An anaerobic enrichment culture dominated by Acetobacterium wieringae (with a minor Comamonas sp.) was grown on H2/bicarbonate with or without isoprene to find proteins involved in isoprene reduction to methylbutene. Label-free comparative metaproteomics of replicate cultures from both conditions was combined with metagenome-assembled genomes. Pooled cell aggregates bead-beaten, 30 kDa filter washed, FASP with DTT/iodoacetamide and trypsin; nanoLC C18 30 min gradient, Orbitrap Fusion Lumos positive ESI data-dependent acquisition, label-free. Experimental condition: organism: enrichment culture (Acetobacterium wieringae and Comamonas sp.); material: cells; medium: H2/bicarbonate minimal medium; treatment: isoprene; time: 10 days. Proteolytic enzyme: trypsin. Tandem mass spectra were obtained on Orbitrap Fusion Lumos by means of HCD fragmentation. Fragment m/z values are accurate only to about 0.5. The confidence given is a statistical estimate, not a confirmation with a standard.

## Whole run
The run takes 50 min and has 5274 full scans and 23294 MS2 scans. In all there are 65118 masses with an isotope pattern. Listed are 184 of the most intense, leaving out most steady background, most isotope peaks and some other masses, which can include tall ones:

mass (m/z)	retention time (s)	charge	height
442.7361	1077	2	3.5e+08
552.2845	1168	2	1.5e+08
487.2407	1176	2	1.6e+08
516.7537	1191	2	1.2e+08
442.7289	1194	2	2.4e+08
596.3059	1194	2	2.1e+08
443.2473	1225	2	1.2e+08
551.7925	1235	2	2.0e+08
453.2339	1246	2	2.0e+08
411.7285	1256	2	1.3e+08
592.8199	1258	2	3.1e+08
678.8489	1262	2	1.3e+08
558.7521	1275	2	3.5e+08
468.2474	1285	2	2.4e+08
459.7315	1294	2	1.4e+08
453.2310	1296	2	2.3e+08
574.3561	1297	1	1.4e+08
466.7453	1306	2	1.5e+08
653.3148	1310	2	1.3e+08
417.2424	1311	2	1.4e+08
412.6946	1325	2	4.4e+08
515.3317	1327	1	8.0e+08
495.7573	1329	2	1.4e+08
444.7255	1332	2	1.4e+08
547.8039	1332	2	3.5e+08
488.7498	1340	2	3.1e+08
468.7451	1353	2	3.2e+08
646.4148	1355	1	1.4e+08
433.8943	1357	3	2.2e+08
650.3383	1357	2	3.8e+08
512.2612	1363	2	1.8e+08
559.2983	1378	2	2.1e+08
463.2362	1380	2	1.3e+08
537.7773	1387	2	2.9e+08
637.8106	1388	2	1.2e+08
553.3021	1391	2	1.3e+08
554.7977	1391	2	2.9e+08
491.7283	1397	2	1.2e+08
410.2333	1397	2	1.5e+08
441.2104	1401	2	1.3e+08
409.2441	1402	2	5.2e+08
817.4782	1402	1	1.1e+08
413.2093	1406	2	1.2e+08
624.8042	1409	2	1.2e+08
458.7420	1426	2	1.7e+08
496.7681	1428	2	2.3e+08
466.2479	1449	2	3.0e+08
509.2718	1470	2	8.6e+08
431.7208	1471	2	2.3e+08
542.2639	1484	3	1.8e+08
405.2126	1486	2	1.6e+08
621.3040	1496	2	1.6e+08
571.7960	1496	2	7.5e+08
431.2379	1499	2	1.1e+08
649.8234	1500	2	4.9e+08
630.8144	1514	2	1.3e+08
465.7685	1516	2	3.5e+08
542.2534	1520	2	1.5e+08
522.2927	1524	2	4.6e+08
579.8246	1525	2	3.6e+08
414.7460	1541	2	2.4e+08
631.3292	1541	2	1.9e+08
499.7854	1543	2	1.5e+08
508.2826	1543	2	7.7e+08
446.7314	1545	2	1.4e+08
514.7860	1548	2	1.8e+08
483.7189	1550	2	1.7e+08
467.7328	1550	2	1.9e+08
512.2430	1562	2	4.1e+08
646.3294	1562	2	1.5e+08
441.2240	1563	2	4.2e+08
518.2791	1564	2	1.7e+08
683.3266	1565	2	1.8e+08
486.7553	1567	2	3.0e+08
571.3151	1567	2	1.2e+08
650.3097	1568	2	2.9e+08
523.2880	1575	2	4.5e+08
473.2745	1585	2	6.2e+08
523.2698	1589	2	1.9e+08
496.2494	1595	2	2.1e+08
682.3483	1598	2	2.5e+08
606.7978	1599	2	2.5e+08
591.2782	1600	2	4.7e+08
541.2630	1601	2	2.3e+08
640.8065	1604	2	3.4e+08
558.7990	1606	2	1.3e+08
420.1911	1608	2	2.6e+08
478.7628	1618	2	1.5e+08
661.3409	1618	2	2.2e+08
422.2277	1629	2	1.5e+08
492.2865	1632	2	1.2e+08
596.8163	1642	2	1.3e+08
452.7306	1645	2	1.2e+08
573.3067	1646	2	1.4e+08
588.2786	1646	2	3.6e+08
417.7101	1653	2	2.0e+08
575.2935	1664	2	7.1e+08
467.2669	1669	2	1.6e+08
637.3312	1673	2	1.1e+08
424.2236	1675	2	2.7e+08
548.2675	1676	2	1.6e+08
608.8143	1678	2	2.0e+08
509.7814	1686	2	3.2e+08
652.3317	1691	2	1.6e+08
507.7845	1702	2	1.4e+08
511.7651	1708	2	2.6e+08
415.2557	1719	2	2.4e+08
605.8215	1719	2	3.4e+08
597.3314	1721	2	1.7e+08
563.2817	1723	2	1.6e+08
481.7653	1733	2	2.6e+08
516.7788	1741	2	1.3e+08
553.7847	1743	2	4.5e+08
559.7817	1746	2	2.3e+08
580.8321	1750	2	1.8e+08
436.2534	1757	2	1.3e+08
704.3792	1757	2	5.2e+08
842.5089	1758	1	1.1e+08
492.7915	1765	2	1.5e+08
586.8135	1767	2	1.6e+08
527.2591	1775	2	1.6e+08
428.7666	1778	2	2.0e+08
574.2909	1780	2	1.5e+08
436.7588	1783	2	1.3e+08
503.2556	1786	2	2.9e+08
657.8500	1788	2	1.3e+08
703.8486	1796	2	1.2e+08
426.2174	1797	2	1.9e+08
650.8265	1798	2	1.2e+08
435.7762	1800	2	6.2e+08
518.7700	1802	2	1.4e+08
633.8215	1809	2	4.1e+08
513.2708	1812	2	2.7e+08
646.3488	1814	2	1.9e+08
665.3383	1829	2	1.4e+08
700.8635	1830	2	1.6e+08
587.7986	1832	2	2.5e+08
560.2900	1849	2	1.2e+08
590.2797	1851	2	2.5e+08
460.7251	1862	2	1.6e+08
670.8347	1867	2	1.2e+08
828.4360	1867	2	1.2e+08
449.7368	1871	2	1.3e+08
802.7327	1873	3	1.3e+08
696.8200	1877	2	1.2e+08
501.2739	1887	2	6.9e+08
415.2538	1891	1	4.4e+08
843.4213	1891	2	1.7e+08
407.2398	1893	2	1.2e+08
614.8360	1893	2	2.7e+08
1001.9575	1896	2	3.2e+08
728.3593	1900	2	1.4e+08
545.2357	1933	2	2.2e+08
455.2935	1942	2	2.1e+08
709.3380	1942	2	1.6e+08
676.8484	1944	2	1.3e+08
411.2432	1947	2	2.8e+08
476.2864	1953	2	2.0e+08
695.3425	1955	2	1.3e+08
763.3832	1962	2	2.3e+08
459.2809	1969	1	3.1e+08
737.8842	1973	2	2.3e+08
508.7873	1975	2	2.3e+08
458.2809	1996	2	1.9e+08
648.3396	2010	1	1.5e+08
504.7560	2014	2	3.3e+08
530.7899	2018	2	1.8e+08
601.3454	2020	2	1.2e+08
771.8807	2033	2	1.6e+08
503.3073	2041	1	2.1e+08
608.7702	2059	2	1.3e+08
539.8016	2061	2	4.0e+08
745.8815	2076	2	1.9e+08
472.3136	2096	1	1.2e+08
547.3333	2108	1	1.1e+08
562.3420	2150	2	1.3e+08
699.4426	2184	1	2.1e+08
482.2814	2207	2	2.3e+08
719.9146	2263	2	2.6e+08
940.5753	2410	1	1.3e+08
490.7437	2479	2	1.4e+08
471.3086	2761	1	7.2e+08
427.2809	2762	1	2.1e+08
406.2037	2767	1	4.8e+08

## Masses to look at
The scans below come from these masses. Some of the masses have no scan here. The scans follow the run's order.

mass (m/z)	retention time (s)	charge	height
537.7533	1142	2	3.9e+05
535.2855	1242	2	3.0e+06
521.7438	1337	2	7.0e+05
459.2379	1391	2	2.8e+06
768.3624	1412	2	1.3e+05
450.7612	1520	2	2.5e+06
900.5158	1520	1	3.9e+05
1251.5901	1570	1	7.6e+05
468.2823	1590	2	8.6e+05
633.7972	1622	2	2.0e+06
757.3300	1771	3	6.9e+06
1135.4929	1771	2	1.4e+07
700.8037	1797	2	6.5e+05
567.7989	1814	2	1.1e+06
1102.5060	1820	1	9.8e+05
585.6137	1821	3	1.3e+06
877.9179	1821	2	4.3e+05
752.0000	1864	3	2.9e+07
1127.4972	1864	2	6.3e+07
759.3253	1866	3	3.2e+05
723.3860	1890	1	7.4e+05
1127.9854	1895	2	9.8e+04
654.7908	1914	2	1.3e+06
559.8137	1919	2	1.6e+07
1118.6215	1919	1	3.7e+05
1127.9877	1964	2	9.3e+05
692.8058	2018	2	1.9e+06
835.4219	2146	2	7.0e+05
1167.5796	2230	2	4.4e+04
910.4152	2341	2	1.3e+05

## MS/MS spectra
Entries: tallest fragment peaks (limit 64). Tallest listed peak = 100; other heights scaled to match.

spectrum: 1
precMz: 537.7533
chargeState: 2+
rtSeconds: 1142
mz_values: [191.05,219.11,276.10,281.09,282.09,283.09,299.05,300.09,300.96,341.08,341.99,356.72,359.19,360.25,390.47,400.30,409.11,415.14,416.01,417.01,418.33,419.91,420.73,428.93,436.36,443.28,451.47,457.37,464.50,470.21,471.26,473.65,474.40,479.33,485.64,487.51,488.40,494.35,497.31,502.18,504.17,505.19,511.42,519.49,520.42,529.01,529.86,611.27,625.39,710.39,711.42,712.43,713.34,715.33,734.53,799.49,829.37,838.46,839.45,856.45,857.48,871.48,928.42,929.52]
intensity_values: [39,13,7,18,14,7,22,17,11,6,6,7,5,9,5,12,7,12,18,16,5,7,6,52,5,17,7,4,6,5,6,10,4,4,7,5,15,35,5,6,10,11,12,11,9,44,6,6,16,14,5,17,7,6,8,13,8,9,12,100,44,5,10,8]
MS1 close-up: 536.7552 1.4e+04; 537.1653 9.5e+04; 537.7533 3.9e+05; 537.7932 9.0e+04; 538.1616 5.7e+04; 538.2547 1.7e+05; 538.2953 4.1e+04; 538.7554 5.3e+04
Best hit: SMGSSHQNVK
Reliability: 0.99
What each peak is: y_3 +NVK (360.25), y_4 +Q (488.40), y_5 +H (625.39), y_6 +S (712.43), y_6++ (356.72), y_7 +S (799.49), y_7++ (400.30), y_8 +G (856.45), y_8++ (428.93), y_9++ +M (494.35), b_2 +SM (219.11), b_3 +G (276.10), b_7 (715.33), b_8 +N (829.37), b_9 +V (928.42), y_4-NH3 (471.26), y_8-H2O (838.46), y_8-NH3 (839.45), a_2 (191.05), precursor-H2O++ (529.01), y_6 13C (713.34), y_8 13C (857.48)

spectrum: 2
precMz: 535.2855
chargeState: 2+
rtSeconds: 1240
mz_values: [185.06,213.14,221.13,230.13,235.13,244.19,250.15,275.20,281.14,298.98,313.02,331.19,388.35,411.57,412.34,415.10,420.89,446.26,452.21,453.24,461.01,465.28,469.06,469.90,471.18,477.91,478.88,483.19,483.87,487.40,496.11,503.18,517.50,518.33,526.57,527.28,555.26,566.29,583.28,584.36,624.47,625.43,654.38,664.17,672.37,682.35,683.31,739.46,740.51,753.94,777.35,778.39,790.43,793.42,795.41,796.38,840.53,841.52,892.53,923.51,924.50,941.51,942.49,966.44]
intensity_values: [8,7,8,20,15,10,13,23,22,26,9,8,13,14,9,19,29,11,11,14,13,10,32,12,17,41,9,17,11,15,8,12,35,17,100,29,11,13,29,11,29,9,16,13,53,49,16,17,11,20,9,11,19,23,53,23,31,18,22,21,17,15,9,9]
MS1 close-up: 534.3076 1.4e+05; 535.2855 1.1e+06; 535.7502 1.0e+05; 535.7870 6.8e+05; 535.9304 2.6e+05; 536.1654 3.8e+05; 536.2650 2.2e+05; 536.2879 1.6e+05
Best hit: DNTDHVLKK
Reliability: 0.99
What each peak is: y_2 +KK (275.20), y_3 +L (388.35), y_4 +V (487.40), y_4++ (244.19), y_5 +H (624.47), y_6 +D (739.46), y_7 +T (840.53), y_7++ (420.89), y_8++ +N (477.91), b_2 +DN (230.13), b_3 +T (331.19), b_4 +D (446.26), b_5 +H (583.28), b_6 +V (682.35), b_7 +L (795.41), b_8 +K (923.51), y_8-H2O++ (469.06), b_2-NH3 (213.14), b_7-H2O (777.35), b_7-NH3 (778.39), precursor-H2O++ (526.57), b_5 13C (584.36), y_5 13C (625.43), b_6 13C (683.31), b_7 13C (796.38), y_7 13C (841.52)

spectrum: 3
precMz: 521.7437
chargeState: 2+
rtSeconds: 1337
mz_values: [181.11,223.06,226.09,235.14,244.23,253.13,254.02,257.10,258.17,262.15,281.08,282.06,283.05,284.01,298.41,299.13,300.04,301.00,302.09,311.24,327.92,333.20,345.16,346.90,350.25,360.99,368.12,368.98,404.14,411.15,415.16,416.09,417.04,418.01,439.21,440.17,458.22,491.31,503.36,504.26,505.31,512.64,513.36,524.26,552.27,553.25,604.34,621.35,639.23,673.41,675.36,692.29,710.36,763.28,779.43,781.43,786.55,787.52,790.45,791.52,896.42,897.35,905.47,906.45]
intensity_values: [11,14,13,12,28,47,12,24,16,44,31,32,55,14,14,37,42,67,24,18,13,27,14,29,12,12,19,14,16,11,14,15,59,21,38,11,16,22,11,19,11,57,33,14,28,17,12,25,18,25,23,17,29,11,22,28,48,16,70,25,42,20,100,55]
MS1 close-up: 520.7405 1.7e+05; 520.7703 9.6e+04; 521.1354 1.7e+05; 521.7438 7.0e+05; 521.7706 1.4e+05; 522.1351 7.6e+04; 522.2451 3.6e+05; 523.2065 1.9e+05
Best hit: HDDALSAADK
Reliability: 0.99
What each peak is: y_2 +DK (262.15), y_3 +A (333.20), y_4 +A (404.14), y_5 +S (491.31), y_6 +L (604.34), y_7 +A (675.36), y_8 +D (790.45), y_9 +D (905.47), b_2 +HD (253.13), b_3 +D (368.12), b_4 +A (439.21), b_5 +L (552.27), b_6 +S (639.23), b_7 +A (710.36), b_8 +A (781.43), b_9 +D (896.42), b_2-H2O (235.14), b_6-H2O (621.35), b_7-H2O (692.29), a_4 (411.15), precursor-H2O++ (512.64), b_4 13C (440.17), y_8 13C (791.52), b_9 13C (897.35), y_9 13C (906.45)

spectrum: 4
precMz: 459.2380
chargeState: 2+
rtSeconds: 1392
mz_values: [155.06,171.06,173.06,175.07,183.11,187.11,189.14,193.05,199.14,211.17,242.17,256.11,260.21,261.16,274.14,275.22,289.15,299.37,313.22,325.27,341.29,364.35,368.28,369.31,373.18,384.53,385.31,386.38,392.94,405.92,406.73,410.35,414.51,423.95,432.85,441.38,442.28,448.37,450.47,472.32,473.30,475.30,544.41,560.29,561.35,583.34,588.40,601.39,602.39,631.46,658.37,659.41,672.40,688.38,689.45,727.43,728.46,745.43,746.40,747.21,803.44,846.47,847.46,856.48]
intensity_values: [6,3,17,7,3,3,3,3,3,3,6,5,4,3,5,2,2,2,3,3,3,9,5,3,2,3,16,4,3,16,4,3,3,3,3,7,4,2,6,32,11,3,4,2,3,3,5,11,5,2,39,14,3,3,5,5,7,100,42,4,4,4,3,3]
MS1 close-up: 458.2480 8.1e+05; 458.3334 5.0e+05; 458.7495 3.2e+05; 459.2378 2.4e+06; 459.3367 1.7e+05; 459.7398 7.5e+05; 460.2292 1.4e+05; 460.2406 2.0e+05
Best hit: ATSGESPIR
Reliability: 0.99
What each peak is: y_1 +R (175.07), y_3 +PI (385.31), y_4 +S (472.32), y_5 +E (601.39), y_6 +G (658.37), y_7 +S (745.43), y_8 +T (846.47), b_2 +AT (173.06), b_3 +S (260.21), y_3-NH3 (368.28), y_5-H2O (583.34), y_7-H2O (727.43), y_7-H2O++ (364.35), b_2-H2O (155.06), b_3-H2O (242.17), y_3 13C (386.38), y_4 13C (473.30), y_6 13C (659.41), y_7 13C (746.40)

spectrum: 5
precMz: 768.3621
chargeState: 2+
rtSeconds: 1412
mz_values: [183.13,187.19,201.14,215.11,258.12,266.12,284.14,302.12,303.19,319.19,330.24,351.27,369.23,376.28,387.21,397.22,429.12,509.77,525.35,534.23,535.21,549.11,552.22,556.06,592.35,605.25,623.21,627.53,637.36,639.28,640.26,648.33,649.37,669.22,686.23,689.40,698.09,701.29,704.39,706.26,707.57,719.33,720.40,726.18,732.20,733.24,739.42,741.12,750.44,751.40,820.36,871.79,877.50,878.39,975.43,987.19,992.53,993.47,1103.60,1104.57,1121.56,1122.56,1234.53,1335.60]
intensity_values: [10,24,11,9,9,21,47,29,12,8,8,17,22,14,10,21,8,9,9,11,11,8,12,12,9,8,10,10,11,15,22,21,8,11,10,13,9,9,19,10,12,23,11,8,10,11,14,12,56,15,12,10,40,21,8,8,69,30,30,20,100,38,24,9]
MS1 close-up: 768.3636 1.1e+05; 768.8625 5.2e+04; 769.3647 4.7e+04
Best hit: EATIEDGTANTNTAK
Reliability: 0.99
What each peak is: y_3 +TAK (319.19), y_5 +TN (534.23), y_6 +N (648.33), y_7 +A (719.33), y_8 +T (820.36), y_9 +G (877.50), y_10 +D (992.53), y_11 +E (1121.56), y_12 +I (1234.53), y_13 +T (1335.60), b_2 +EA (201.14), b_3 +T (302.12), b_11 (1103.60), y_10-NH3 (975.43), b_2-H2O (183.13), b_3-H2O (284.14), b_4-H2O (397.22), a_4 (387.21), y_6 13C (649.37), y_7 13C (720.40), y_9 13C (878.39), y_10 13C (993.47), b_11 13C (1104.57), y_11 13C (1122.56)

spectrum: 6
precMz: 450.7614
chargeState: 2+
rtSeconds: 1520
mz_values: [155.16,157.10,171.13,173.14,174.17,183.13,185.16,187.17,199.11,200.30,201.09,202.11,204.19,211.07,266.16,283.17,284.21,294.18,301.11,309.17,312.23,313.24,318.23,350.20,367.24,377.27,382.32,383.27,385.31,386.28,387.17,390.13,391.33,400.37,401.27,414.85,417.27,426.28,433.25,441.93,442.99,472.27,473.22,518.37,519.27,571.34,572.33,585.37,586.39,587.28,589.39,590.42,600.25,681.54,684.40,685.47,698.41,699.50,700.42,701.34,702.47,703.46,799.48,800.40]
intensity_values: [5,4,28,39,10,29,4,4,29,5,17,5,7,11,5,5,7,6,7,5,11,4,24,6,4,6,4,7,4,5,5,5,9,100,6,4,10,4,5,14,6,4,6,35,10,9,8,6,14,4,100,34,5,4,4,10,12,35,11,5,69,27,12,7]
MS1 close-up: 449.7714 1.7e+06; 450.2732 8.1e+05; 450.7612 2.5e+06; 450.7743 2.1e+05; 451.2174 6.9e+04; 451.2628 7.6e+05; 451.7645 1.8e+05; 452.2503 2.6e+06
Best hit: TPLATVNGK
Reliability: 0.99
What each peak is: y_2 +GK (204.19), y_3 +N (318.23), y_4 +V (417.27), y_5 +T (518.37), y_6 +A (589.39), y_7 +L (702.47), y_8 +P (799.48), y_8++ (400.37), b_2 +TP (199.11), b_3 +L (312.23), b_4 +A (383.27), y_2-NH3 (187.17), y_6-H2O (571.34), y_7-H2O (684.40), y_7-NH3 (685.47), y_8-H2O++ (391.33), b_3-H2O (294.18), a_2 (171.13), a_3 (284.21), precursor-H2O++ (441.93), y_5 13C (519.27), y_6 13C (590.42), y_7 13C (703.46), y_8 13C (800.40)

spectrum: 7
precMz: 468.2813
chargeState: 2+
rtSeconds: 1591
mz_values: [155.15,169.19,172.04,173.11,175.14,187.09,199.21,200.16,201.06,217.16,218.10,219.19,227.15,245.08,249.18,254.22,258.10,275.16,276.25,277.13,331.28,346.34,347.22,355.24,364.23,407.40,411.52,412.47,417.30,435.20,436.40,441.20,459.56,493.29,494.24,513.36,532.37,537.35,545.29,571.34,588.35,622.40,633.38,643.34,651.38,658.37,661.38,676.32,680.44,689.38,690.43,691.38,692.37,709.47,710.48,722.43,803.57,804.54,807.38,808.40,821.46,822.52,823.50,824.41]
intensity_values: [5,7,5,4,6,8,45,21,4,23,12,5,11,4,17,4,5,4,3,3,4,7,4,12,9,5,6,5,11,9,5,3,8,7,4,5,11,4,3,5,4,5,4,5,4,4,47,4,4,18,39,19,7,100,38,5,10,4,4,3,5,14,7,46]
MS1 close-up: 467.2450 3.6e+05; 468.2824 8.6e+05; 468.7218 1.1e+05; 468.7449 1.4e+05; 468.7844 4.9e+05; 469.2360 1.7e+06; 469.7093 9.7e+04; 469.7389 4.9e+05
Best hit: LLSEFAKK
Reliability: 0.45
Alternatives: LISEFAKK (confidence 0.45)
What each peak is (top candidate): y_2 +KK (275.16), y_3 +A (346.34), y_4 +F (493.29), y_5 +E (622.40), y_6 +S (709.47), y_6++ (355.24), y_7 +L (822.52), b_2 +LL (227.15), b_6 (661.38), b_6-H2O (643.34), a_2 (199.21), a_6 (633.38), y_6 13C (710.48), y_7 13C (823.50)

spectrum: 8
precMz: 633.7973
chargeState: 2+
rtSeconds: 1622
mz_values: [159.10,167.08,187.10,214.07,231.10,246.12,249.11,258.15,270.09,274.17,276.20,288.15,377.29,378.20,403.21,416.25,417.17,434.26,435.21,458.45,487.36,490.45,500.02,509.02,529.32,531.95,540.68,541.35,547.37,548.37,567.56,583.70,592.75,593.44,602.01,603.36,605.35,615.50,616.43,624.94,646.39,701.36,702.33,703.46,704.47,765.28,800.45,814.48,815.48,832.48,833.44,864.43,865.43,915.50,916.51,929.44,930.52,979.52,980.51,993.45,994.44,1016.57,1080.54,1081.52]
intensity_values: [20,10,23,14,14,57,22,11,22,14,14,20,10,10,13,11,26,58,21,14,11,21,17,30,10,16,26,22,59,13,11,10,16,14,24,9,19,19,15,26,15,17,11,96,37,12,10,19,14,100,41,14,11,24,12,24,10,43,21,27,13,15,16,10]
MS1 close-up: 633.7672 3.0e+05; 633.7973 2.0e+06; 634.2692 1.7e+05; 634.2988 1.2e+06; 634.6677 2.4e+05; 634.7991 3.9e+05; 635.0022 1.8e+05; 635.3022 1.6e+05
Best hit: DATM(ox)EGVLGTEK
Reliability: 0.99
What each peak is: y_2 +EK (276.20), y_3 +T (377.29), y_4 +G (434.26), y_5 +L (547.37), y_6 +V (646.39), y_7 +G (703.46), y_8 +E (832.48), y_9 +M(ox) (979.52), y_9++ (490.45), y_10 +T (1080.54), b_2 +DA (187.10), b_3 +T (288.15), b_4 +M(ox) (435.21), y_2-H2O (258.15), y_4-H2O (416.25), y_5-H2O (529.32), y_8-H2O (814.48), b_3-H2O (270.09), b_4-H2O (417.17), a_2 (159.10), precursor-H2O++ (624.94), y_5 13C (548.37), y_7 13C (704.47), y_9 13C (980.51), y_10 13C (1081.52)

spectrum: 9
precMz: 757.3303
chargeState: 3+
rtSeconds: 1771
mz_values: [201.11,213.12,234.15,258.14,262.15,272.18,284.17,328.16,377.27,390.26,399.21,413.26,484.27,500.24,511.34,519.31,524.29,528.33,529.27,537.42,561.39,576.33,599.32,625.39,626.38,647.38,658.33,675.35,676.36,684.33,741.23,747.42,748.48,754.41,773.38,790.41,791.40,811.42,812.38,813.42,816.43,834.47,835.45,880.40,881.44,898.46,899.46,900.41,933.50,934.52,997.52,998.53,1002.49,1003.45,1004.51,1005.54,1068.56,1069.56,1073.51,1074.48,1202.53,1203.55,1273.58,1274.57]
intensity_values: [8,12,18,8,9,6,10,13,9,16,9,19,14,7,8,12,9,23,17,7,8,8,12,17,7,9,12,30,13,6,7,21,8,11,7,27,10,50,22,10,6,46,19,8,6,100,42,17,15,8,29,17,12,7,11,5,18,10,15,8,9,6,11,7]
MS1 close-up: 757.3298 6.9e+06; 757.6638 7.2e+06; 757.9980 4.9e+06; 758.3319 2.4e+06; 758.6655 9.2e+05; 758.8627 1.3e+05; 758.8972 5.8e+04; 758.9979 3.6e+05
Best hit: NFQEGVDPDAEAVSGETM(ox)TEK
Reliability: 0.99
What each peak is: y_3 +TEK (377.27), y_4 +M(ox) (524.29), y_5 +T (625.39), y_6 +E (754.41), y_7 +G (811.42), y_8 +S (898.46), y_9 +V (997.52), y_10 +A (1068.56), y_11++ +E (599.32), y_14++ +PDA (741.23), b_2 +NF (262.15), b_3 +Q (390.26), b_4 +E (519.31), b_5 +G (576.33), b_6 +V (675.35), b_7 +D (790.41), b_9 +PD (1002.49), b_10 +A (1073.51), b_10++ (537.42), b_11 +E (1202.53), b_12 +A (1273.58), y_2-H2O (258.14), y_8-H2O (880.40), b_6-NH3 (658.33), b_7-NH3 (773.38), b_10-H2O++ (528.33), a_2 (234.15), a_6 (647.38), y_5 13C (626.38), b_6 13C (676.36), b_7 13C (791.40), y_7 13C (812.38), y_8 13C (899.46), y_9 13C (998.53), b_9 13C (1003.45), y_10 13C (1069.56), b_10 13C (1074.48), b_11 13C (1203.55), b_12 13C (1274.57)

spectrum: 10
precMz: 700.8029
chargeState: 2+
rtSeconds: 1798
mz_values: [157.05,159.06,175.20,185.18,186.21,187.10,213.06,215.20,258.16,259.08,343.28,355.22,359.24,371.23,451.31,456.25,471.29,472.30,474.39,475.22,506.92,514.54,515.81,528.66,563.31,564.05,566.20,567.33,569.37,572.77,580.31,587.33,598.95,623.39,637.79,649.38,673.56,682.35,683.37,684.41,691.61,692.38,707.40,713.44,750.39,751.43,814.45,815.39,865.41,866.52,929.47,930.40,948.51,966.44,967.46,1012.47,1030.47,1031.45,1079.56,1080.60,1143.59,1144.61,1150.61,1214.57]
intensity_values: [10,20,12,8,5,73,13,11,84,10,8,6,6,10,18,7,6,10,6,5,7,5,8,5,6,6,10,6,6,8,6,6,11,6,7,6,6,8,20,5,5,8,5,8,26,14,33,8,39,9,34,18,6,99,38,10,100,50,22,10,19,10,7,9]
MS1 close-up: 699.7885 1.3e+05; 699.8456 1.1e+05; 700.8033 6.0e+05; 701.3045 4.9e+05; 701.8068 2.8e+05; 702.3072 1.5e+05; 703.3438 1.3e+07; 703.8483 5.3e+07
Best hit: DAALTDTM(ox)DFER
Reliability: 0.99
What each peak is: y_1 +R (175.20), y_3 +FE (451.31), y_4 +D (566.20), y_5 +M(ox) (713.44), y_6 +T (814.45), y_7 +D (929.47), y_8 +T (1030.47), y_8++ (515.81), y_9 +L (1143.59), y_10 +A (1214.57), b_2 +DA (187.10), b_3 +A (258.16), b_4 +L (371.23), b_5 +T (472.30), b_6 +D (587.33), y_7-H2O++ (456.25), y_8-H2O (1012.47), y_8-H2O++ (506.92), y_9-H2O++ (563.31), y_10-H2O++ (598.95), b_6-H2O (569.37), b_10-H2O (1079.56), a_2 (159.06), a_4 (343.28), y_6 13C (815.39), y_7 13C (930.40), y_8 13C (1031.45), b_10-H2O 13C (1080.60), y_9 13C (1144.61)

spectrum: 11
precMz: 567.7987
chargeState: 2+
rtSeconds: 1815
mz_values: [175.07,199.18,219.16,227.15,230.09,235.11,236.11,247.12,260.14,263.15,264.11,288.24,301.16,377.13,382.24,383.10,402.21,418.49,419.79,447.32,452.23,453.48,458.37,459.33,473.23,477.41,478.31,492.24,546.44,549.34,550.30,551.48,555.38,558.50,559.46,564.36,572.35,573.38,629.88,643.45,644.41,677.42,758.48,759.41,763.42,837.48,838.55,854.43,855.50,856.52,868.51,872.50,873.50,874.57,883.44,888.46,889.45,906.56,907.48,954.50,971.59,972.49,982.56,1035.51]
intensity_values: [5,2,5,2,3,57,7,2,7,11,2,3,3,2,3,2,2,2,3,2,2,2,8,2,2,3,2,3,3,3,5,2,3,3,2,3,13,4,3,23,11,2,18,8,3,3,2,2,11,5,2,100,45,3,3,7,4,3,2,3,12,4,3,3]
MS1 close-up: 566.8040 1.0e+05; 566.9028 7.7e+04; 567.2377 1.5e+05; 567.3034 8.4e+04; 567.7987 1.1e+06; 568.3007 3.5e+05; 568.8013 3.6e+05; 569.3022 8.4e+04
Best hit: YVNDANGLLR
Reliability: 0.99
What each peak is: y_1 +R (175.07), y_2 +L (288.24), y_4 +GL (458.37), y_5 +N (572.35), y_6 +A (643.45), y_7 +D (758.48), y_8 +N (872.50), y_9 +V (971.59), b_2 +YV (263.15), b_3 +N (377.13), b_4 +D (492.24), b_6 +AN (677.42), y_5-NH3 (555.38), y_8-H2O (854.43), y_8-NH3 (855.50), y_9-NH3 (954.50), a_2 (235.11), y_4 13C (459.33), y_5 13C (573.38), y_6 13C (644.41), y_7 13C (759.41), y_8-NH3 13C (856.52), y_8 13C (873.50), y_9 13C (972.49)

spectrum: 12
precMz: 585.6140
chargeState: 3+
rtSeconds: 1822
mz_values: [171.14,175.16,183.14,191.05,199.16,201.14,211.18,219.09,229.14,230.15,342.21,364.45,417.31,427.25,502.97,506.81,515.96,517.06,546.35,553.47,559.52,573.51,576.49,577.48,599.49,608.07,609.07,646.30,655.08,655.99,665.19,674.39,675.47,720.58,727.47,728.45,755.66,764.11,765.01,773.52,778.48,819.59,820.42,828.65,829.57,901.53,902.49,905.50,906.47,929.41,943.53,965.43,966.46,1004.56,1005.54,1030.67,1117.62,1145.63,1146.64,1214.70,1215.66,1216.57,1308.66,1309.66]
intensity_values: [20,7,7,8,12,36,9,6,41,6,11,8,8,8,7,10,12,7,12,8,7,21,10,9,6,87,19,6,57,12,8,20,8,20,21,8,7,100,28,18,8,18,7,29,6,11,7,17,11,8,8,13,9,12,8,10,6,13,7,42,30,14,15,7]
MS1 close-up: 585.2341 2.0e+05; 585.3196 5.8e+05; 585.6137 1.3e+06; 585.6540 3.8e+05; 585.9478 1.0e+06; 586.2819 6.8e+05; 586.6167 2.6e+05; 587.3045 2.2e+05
Best hit: VESMYDEQVKELER
Reliability: 0.99
What each peak is: y_1 +R (175.16), y_3 +LE (417.31), y_4 +E (546.35), y_5 +K (674.39), y_6 +V (773.52), y_7 +Q (901.53), y_8 +E (1030.67), y_8++ (515.96), y_9 +D (1145.63), y_9++ (573.51), y_10 +Y (1308.66), y_10++ (655.08), y_11++ +M (720.58), y_12++ +S (764.11), y_13++ +E (828.65), b_2 +VE (229.14), y_8-H2O++ (506.81), y_13-H2O++ (819.59), b_2-H2O (211.18), a_2 (201.14), y_5 13C (675.47), y_7 13C (902.49), y_9 13C (1146.64), y_10 13C (1309.66)

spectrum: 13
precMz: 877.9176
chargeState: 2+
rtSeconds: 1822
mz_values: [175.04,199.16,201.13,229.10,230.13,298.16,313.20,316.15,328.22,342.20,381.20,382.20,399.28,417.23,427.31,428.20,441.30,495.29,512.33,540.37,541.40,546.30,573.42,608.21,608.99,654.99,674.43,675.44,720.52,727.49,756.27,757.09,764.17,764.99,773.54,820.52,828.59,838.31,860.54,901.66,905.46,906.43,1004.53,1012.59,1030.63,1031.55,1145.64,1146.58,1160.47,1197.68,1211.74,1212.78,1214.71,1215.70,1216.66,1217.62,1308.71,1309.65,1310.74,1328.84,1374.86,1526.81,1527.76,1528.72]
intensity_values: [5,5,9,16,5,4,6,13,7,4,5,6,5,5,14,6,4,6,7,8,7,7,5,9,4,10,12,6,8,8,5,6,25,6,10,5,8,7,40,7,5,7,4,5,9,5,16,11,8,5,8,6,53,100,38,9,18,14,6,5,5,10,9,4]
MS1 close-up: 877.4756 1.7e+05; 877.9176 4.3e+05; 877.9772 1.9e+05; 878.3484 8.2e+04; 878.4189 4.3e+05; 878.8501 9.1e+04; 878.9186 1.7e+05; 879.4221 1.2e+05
The same neutral mass as scan 12, at another charge and at about the same time. Shared peaks include scan 12's y_8, y_9, y_9++, y_10, y_10++, y_11++, y_12++ and y_13++.
Best hit: VESMYDEQVKELER
Reliability: 0.99
What each peak is: y_1 +R (175.04), y_3 +LE (417.23), y_4 +E (546.30), y_5 +K (674.43), y_6 +V (773.54), y_7 +Q (901.66), y_8 +E (1030.63), y_9 +D (1145.64), y_9++ (573.42), y_10 +Y (1308.71), y_10++ (654.99), y_11++ +M (720.52), y_12 +S (1526.81), y_12++ (764.17), y_13++ +E (828.59), b_2 +VE (229.10), b_3 +S (316.15), y_3-H2O (399.28), y_8-H2O (1012.59), b_3-H2O (298.16), a_2 (201.13), y_5 13C (675.44), y_8 13C (1031.55), y_9 13C (1146.58), y_10 13C (1309.65), y_12 13C (1527.76)

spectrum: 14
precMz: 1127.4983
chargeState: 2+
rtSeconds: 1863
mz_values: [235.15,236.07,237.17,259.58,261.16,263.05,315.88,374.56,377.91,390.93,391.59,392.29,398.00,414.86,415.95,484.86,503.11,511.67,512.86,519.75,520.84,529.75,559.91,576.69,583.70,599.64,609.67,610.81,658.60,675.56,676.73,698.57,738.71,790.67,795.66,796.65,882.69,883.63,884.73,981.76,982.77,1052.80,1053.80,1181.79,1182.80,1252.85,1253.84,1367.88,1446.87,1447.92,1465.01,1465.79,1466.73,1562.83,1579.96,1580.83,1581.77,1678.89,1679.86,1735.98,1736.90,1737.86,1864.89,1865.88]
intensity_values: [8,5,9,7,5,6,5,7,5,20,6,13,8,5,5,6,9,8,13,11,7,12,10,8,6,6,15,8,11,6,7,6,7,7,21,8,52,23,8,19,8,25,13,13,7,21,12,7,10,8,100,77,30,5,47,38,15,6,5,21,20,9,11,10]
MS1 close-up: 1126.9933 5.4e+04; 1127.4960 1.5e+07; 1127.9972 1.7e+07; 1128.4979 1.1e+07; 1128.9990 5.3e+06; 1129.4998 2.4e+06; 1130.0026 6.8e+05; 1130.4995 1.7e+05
Against scan 9, the neutral mass is about 15.99 Da lighter. Recurring here: scan 9's b_5 and b_6. Shifted by that mass: scan 9's y_5 to 609.67, y_6 to 738.71, y_7 to 795.66, y_8 to 882.69, y_9 to 981.76.
Best hit: NFQEGVDPDAEAVSGETMTEK
Reliability: 0.99
What each peak is: y_5 (609.67), y_6 +E (738.71), y_7 +G (795.66), y_8 +S (882.69), y_9 +V (981.76), y_10 +A (1052.80), y_11 +E (1181.79), y_12 +A (1252.85), y_13 +D (1367.88), y_14 +P (1465.01), y_15 +D (1579.96), y_16 +V (1678.89), y_17 +G (1735.98), b_5 (576.69), b_6 +V (675.56), y_14-H2O (1446.87), y_15-NH3 (1562.83), b_6-NH3 (658.60), y_5 13C (610.81), y_7 13C (796.65), y_8 13C (883.63), y_9 13C (982.77), y_10 13C (1053.80), y_11 13C (1182.80), y_12 13C (1253.84), y_15 13C (1580.83), y_16 13C (1679.86), y_17 13C (1736.90)

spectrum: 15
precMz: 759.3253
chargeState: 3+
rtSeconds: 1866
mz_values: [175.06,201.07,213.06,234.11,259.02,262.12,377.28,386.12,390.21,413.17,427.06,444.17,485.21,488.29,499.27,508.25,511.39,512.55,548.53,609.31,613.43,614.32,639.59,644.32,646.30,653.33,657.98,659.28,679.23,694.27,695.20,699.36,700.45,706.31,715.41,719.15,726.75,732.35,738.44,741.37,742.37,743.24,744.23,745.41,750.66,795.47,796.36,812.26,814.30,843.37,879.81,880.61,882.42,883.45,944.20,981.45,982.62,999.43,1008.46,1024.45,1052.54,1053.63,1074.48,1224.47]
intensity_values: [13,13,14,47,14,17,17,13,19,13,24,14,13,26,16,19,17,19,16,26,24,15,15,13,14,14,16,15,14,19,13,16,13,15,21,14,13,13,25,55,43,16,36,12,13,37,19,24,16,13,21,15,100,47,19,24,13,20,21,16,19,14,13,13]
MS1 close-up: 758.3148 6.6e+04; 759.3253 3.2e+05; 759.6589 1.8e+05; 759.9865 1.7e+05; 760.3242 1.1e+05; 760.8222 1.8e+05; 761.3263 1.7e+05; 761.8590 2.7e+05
Compared with scan 14, this peptide measures about 21.97 Da heavier. Shared peaks include scan 14's y_5, y_6, y_7, y_8, y_9 and y_10.
Best hit: NFQEGVDPDAEAVSGETMTEK with a sodium ion in place of a proton (+21.982 Da) (unlocalised)
Reliability: 0.90
What each peak is: y_3 +TEK (377.28), y_4 +M (508.25), y_5 +T (609.31), y_6 +E (738.44), y_7 +G (795.47), y_8 +S (882.42), y_9 +V (981.45), y_10 +A (1052.54), y_14++ (744.23), y_18++ (944.20), b_2 +NF (262.12), b_3 +Q (390.21), b_9 (1024.45), b_10++ +A (548.53), b_11 +E (1224.47), b_14++ +AVS (741.37), b_14-H2O++ (732.35), a_2 (234.11), y_7 13C (796.36), y_8 13C (883.45), y_9 13C (982.62), y_10 13C (1053.63)

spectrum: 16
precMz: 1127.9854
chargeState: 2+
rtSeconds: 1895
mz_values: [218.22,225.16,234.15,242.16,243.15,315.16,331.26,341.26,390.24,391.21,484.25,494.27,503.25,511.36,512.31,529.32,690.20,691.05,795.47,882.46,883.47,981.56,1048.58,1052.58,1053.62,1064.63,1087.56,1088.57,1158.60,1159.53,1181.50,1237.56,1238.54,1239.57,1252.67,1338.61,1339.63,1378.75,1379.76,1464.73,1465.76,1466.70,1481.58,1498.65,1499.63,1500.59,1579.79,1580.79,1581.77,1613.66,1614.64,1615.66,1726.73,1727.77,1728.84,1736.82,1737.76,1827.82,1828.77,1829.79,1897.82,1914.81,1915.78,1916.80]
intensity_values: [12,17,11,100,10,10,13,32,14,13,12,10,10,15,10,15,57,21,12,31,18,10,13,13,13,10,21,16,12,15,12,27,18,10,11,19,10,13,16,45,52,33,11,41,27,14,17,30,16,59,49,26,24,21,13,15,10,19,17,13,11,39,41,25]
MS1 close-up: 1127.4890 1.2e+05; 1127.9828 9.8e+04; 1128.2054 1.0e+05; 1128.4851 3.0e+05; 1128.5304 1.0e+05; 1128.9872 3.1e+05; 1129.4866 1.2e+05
Relative to scan 14, the neutral mass is about 0.97 Da heavier. Recurring here: scan 14's y_7, y_8, y_9, y_10, y_11, y_12, y_14 and y_15.
Best hit: N(deam)FQEGVDPDAEAVSGETMTEK
Reliability: 0.65
Alternatives: NFQ(deam)EGVDPDAEAVSGETMTEK (confidence 0.25)
What each peak is (top candidate): y_7 (795.47), y_8 +S (882.46), y_9 +V (981.56), y_10 +A (1052.58), y_11 +E (1181.50), y_12 +A (1252.67), y_14 +PD (1464.73), y_15 +D (1579.79), b_4-NH3 (503.25), y_8 13C (883.47)

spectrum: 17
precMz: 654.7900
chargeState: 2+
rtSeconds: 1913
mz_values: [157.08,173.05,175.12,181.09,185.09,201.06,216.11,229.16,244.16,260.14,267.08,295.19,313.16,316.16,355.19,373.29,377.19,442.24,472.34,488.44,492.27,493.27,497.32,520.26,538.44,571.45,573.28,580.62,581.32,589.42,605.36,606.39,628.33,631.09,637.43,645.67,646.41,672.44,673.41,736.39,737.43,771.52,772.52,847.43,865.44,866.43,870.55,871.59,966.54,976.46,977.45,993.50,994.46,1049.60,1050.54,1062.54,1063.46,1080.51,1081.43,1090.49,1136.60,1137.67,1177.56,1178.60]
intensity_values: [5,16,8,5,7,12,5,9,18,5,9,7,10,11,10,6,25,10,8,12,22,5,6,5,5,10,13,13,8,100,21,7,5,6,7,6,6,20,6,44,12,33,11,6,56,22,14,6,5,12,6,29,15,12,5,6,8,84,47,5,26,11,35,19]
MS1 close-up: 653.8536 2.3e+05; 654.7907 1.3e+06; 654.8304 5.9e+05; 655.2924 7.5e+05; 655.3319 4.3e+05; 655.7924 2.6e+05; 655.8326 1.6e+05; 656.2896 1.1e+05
Best hit: MPSQEMIDMAR
Reliability: 0.99
What each peak is: y_1 +R (175.12), y_3 +MA (377.19), y_4 +D (492.27), y_5 +I (605.36), y_6 +M (736.39), y_7 +E (865.44), y_8 +Q (993.50), y_8++ (497.32), y_9 +S (1080.51), y_10 +P (1177.56), y_10++ (589.42), b_2 +MP (229.16), b_3 +S (316.16), b_5 +QE (573.28), b_9 (1063.46), y_1-H2O (157.08), y_7-H2O (847.43), y_8-NH3 (976.46), y_8-H2O++ (488.44), y_9-H2O (1062.54), a_2 (201.06), y_4 13C (493.27), y_5 13C (606.39), y_6 13C (737.43), y_7 13C (866.43), y_8-NH3 13C (977.45), y_8 13C (994.46), y_9 13C (1081.43), y_10 13C (1178.60)

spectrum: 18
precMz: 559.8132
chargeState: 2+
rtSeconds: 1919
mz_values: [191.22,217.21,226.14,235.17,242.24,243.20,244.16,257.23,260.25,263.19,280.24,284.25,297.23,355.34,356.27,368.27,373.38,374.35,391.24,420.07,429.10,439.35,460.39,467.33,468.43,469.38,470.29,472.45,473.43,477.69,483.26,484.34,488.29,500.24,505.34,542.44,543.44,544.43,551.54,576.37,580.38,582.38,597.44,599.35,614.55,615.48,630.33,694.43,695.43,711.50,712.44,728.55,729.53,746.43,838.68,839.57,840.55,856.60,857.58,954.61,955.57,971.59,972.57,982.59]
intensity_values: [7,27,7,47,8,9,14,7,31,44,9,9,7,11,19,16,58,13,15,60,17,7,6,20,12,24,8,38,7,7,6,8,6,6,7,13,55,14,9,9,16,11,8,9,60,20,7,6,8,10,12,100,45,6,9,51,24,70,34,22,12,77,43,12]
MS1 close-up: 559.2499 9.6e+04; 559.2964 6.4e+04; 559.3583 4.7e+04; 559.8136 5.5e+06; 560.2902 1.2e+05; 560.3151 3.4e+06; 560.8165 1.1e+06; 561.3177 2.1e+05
Best hit: FDQNAAVLIK
Reliability: 0.99
What each peak is: y_2 +IK (260.25), y_3 +L (373.38), y_4 +V (472.45), y_5 +A (543.44), y_6 +A (614.55), y_7 +N (728.55), y_8 +Q (856.60), y_8++ (429.10), y_9 +D (971.59), b_2 +FD (263.19), b_3 +Q (391.24), b_4 +N (505.34), b_5 +A (576.37), b_7 +AV (746.43), y_2-H2O (242.24), y_2-NH3 (243.20), y_3-H2O (355.34), y_6-NH3 (597.44), y_7-NH3 (711.50), b_4-NH3 (488.29), b_6-NH3 (630.33), a_2 (235.17), b_9-H2O or y_9-NH3 (954.61), y_3 13C (374.35), y_4 13C (473.43), y_5 13C (544.43), y_6 13C (615.48), y_7 13C (729.53), y_8 13C (857.58)

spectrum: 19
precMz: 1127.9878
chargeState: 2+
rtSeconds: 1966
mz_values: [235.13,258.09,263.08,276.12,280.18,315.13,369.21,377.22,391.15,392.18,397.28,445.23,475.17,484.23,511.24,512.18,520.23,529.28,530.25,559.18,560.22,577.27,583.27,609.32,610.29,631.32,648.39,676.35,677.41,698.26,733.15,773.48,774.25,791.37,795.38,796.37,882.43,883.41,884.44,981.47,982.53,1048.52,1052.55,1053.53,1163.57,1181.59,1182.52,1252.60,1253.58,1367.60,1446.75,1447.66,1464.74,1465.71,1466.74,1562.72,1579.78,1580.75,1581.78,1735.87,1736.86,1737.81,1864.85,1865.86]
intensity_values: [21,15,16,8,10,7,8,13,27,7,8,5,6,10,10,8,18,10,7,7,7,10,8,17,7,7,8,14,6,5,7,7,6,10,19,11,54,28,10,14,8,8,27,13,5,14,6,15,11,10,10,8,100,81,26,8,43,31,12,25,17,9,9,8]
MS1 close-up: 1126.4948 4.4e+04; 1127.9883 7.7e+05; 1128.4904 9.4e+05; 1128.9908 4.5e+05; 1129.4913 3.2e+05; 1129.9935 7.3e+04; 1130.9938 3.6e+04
Compared with scan 14, this peptide measures about 0.98 Da heavier. Recurring here: scan 14's y_9, y_10, y_11, y_12, y_13, y_14, y_15 and y_17.
Best hit: N(deam)FQEGVDPDAEAVSGETMTEK
Reliability: 0.95
What each peak is: y_2 +EK (276.12), y_3 +T (377.22), y_5 +TM (609.32), y_7 +GE (795.38), y_8 +S (882.43), y_9 +V (981.47), y_10 +A (1052.55), y_11 +E (1181.59), y_12 +A (1252.60), y_13 +D (1367.60), y_14 +P (1464.74), y_14++ (733.15), y_15 +D (1579.78), y_17 +GV (1735.87), y_18 +E (1864.85), b_2 +N(deam)F (263.08), b_3 +Q (391.15), b_4 +E (520.23), b_5 +G (577.27), b_6 +V (676.35), b_7 +D (791.37), y_2-H2O (258.09), y_11-H2O (1163.57), y_14-H2O (1446.75), y_15-NH3 (1562.72), b_5-H2O (559.18), b_7-H2O (773.48), a_2 (235.13), a_6 (648.39), b_3 13C (392.18), y_5 13C (610.29), b_6 13C (677.41), y_7 13C (796.37), y_8 13C (883.41), y_9 13C (982.53), y_10 13C (1053.53), y_11 13C (1182.52), y_12 13C (1253.58), y_14 13C (1465.71), y_15 13C (1580.75), y_17 13C (1736.86), y_18 13C (1865.86)

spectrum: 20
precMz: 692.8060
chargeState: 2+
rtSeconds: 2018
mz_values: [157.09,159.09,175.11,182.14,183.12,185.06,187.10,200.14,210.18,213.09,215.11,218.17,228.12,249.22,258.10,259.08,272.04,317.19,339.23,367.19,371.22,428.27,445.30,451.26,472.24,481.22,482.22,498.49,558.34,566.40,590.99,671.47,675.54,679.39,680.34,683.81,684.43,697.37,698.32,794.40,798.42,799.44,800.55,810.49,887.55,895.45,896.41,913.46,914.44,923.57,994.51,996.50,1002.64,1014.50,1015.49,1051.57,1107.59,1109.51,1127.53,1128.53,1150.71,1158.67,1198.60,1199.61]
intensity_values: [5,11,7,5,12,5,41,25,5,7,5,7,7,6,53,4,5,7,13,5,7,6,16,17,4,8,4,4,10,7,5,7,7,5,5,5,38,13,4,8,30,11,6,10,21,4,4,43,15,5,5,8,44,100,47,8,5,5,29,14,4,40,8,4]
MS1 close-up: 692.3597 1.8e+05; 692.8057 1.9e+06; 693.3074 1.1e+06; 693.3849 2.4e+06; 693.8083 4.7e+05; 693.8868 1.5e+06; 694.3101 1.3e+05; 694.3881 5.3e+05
Against scan 10, the neutral mass is about 15.99 Da lighter. Shared peaks include that scan's b_2, b_3, b_4, b_5, y_1, y_3 and y_4. Moved by the same mass: that scan's y_5 to 697.37, y_6 to 798.42, y_7 to 913.46, y_8 to 1014.50, y_9 to 1127.53.
Best hit: DAALTDTMDFER
Reliability: 0.99
What each peak is: y_1 +R (175.11), y_3 +FE (451.26), y_4 +D (566.40), y_5 +M (697.37), y_6 +T (798.42), y_7 +D (913.46), y_8 +T (1014.50), y_9 +L (1127.53), y_10 +A (1198.60), b_2 +DA (187.10), b_3 +A (258.10), b_4 +L (371.22), b_5 +T (472.24), y_1-H2O (157.09), y_5-H2O (679.39), y_5-NH3 (680.34), y_7-H2O (895.45), y_8-H2O (996.50), y_9-H2O (1109.51), a_2 (159.09), precursor-H2O++ (683.81), y_5 13C (698.32), y_6 13C (799.44), y_7 13C (914.44), y_8 13C (1015.49), y_9 13C (1128.53), y_10 13C (1199.61)

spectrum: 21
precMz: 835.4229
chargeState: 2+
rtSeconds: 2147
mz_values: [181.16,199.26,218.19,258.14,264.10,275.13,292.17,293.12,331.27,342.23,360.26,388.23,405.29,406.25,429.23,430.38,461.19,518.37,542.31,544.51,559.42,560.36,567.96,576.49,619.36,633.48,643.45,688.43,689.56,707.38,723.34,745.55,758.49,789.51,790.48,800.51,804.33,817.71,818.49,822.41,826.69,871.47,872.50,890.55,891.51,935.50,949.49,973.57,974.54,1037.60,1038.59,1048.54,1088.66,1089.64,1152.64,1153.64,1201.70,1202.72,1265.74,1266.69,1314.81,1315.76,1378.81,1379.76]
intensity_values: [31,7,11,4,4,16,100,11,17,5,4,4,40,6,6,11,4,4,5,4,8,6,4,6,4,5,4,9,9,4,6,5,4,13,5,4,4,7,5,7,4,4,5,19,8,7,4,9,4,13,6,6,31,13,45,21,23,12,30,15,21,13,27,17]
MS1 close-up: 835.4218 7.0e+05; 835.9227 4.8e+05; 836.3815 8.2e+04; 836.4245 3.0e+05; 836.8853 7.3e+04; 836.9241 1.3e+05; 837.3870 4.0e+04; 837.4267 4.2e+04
Best hit: YQLLDM(ox)TTEEVLAK
Reliability: 0.99
What each peak is: y_2 +AK (218.19), y_3 +L (331.27), y_4 +V (430.38), y_5 +E (559.42), y_6 +E (688.43), y_7 +T (789.51), y_8 +T (890.55), y_9 +M(ox) (1037.60), y_10 +D (1152.64), y_11 +L (1265.74), y_12 +L (1378.81), b_2 +YQ (292.17), b_3 +L (405.29), b_4 +L (518.37), y_5-NH3 (542.31), y_8-H2O (872.50), b_2-NH3 (275.13), b_3-NH3 (388.23), a_2 (264.10), precursor-H2O++ (826.69), b_3 13C (406.25), y_7 13C (790.48), y_8 13C (891.51), y_9 13C (1038.59), y_10 13C (1153.64), y_11 13C (1266.69), y_12 13C (1379.76)

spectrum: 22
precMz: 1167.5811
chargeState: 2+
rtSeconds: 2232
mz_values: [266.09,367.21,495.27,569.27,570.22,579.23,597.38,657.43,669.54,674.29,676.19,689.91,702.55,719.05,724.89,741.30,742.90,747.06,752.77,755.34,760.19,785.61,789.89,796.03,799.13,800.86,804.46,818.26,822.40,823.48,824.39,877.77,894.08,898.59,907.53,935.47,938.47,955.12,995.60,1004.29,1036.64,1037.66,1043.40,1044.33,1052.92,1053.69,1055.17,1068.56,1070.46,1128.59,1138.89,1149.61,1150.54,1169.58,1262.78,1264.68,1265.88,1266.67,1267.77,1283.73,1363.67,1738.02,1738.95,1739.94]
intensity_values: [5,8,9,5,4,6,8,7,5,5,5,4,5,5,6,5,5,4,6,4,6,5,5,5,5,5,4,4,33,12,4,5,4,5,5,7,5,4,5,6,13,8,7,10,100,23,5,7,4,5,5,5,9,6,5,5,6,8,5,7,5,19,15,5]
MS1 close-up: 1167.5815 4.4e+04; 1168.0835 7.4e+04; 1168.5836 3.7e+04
Best hit: TEPPATPNYTLITLPDDGYQK
Reliability: 0.99
What each peak is: y_4 (495.27), y_7 +PDD (822.40), y_8 +L (935.47), y_9 +T (1036.64), y_10 +I (1149.61), y_11 +L (1262.78), y_12 +T (1363.67), y_15 +PNY (1738.02), y_18++ +PAT (1004.29), y_19++ +P (1052.92), b_6 (597.38), y_7-H2O (804.46), b_6-H2O (579.23), a_6 (569.27), y_7 13C (823.48), y_9 13C (1037.66), y_15 13C (1738.95)

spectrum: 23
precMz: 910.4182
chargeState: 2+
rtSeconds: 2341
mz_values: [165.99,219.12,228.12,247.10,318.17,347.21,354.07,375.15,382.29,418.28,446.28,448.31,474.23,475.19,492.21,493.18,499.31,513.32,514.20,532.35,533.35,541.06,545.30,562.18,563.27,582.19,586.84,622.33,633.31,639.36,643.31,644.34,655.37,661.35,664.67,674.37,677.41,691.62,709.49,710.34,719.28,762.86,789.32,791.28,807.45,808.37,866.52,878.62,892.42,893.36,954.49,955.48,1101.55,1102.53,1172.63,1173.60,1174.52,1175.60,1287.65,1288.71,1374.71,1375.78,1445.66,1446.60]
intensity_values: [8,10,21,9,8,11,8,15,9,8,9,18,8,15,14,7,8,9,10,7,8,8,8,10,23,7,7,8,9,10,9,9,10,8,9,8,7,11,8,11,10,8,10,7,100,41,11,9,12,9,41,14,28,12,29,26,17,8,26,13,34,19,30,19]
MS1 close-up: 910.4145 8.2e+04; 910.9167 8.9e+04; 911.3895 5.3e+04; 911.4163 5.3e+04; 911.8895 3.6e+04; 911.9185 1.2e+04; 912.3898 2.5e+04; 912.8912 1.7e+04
Best hit: GAVM(ox)ASDAFFPFDDSVK
Reliability: 0.99
What each peak is: y_4 (448.31), y_5 +D (563.27), y_6 +F (710.34), y_7 +P (807.45), y_8 +F (954.49), y_9 +F (1101.55), y_10 +A (1172.63), y_10++ (586.84), y_11 +D (1287.65), y_11++ (644.34), y_12 +S (1374.71), y_13 +A (1445.66), b_3 +GAV (228.12), b_4 +M(ox) (375.15), b_5 +A (446.28), b_6 +S (533.35), b_8 +DA (719.28), b_9 +F (866.52), y_5-H2O (545.30), y_7-H2O (789.32), a_4 (347.21), a_5 (418.28), y_7 13C (808.37), y_8 13C (955.48), y_9 13C (1102.53), y_10 13C (1173.60), y_11 13C (1288.71), y_12 13C (1375.78), y_13 13C (1446.60)

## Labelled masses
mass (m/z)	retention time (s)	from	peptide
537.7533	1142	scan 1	SMGSSHQNVK
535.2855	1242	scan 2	DNTDHVLKK
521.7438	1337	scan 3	HDDALSAADK
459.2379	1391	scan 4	ATSGESPIR
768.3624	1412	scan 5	EATIEDGTANTNTAK
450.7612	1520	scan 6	TPLATVNGK
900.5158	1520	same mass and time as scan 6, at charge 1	TPLATVNGK
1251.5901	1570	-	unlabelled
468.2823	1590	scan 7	LLSEFAKK (I or L uncertain)
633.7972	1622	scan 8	DATM(ox)EGVLGTEK
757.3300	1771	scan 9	NFQEGVDPDAEAVSGETM(ox)TEK
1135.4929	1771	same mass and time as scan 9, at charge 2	NFQEGVDPDAEAVSGETM(ox)TEK
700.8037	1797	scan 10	DAALTDTM(ox)DFER
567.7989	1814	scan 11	YVNDANGLLR
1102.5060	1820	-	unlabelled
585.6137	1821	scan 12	VESMYDEQVKELER
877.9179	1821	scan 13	VESMYDEQVKELER
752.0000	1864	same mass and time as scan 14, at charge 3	NFQEGVDPDAEAVSGETMTEK
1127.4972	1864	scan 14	NFQEGVDPDAEAVSGETMTEK
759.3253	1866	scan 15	NFQEGVDPDAEAVSGETMTEK with a sodium ion in place of a proton (+21.982 Da); the site is not settled
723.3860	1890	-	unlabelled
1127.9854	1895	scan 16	N(deam)FQEGVDPDAEAVSGETMTEK (site uncertain)
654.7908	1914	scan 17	MPSQEMIDMAR
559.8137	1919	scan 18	FDQNAAVLIK
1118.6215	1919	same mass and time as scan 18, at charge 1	FDQNAAVLIK
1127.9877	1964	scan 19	N(deam)FQEGVDPDAEAVSGETMTEK
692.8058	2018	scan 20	DAALTDTMDFER
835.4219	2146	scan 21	YQLLDM(ox)TTEEVLAK
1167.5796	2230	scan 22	TEPPATPNYTLITLPDDGYQK
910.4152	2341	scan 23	GAVM(ox)ASDAFFPFDDSVK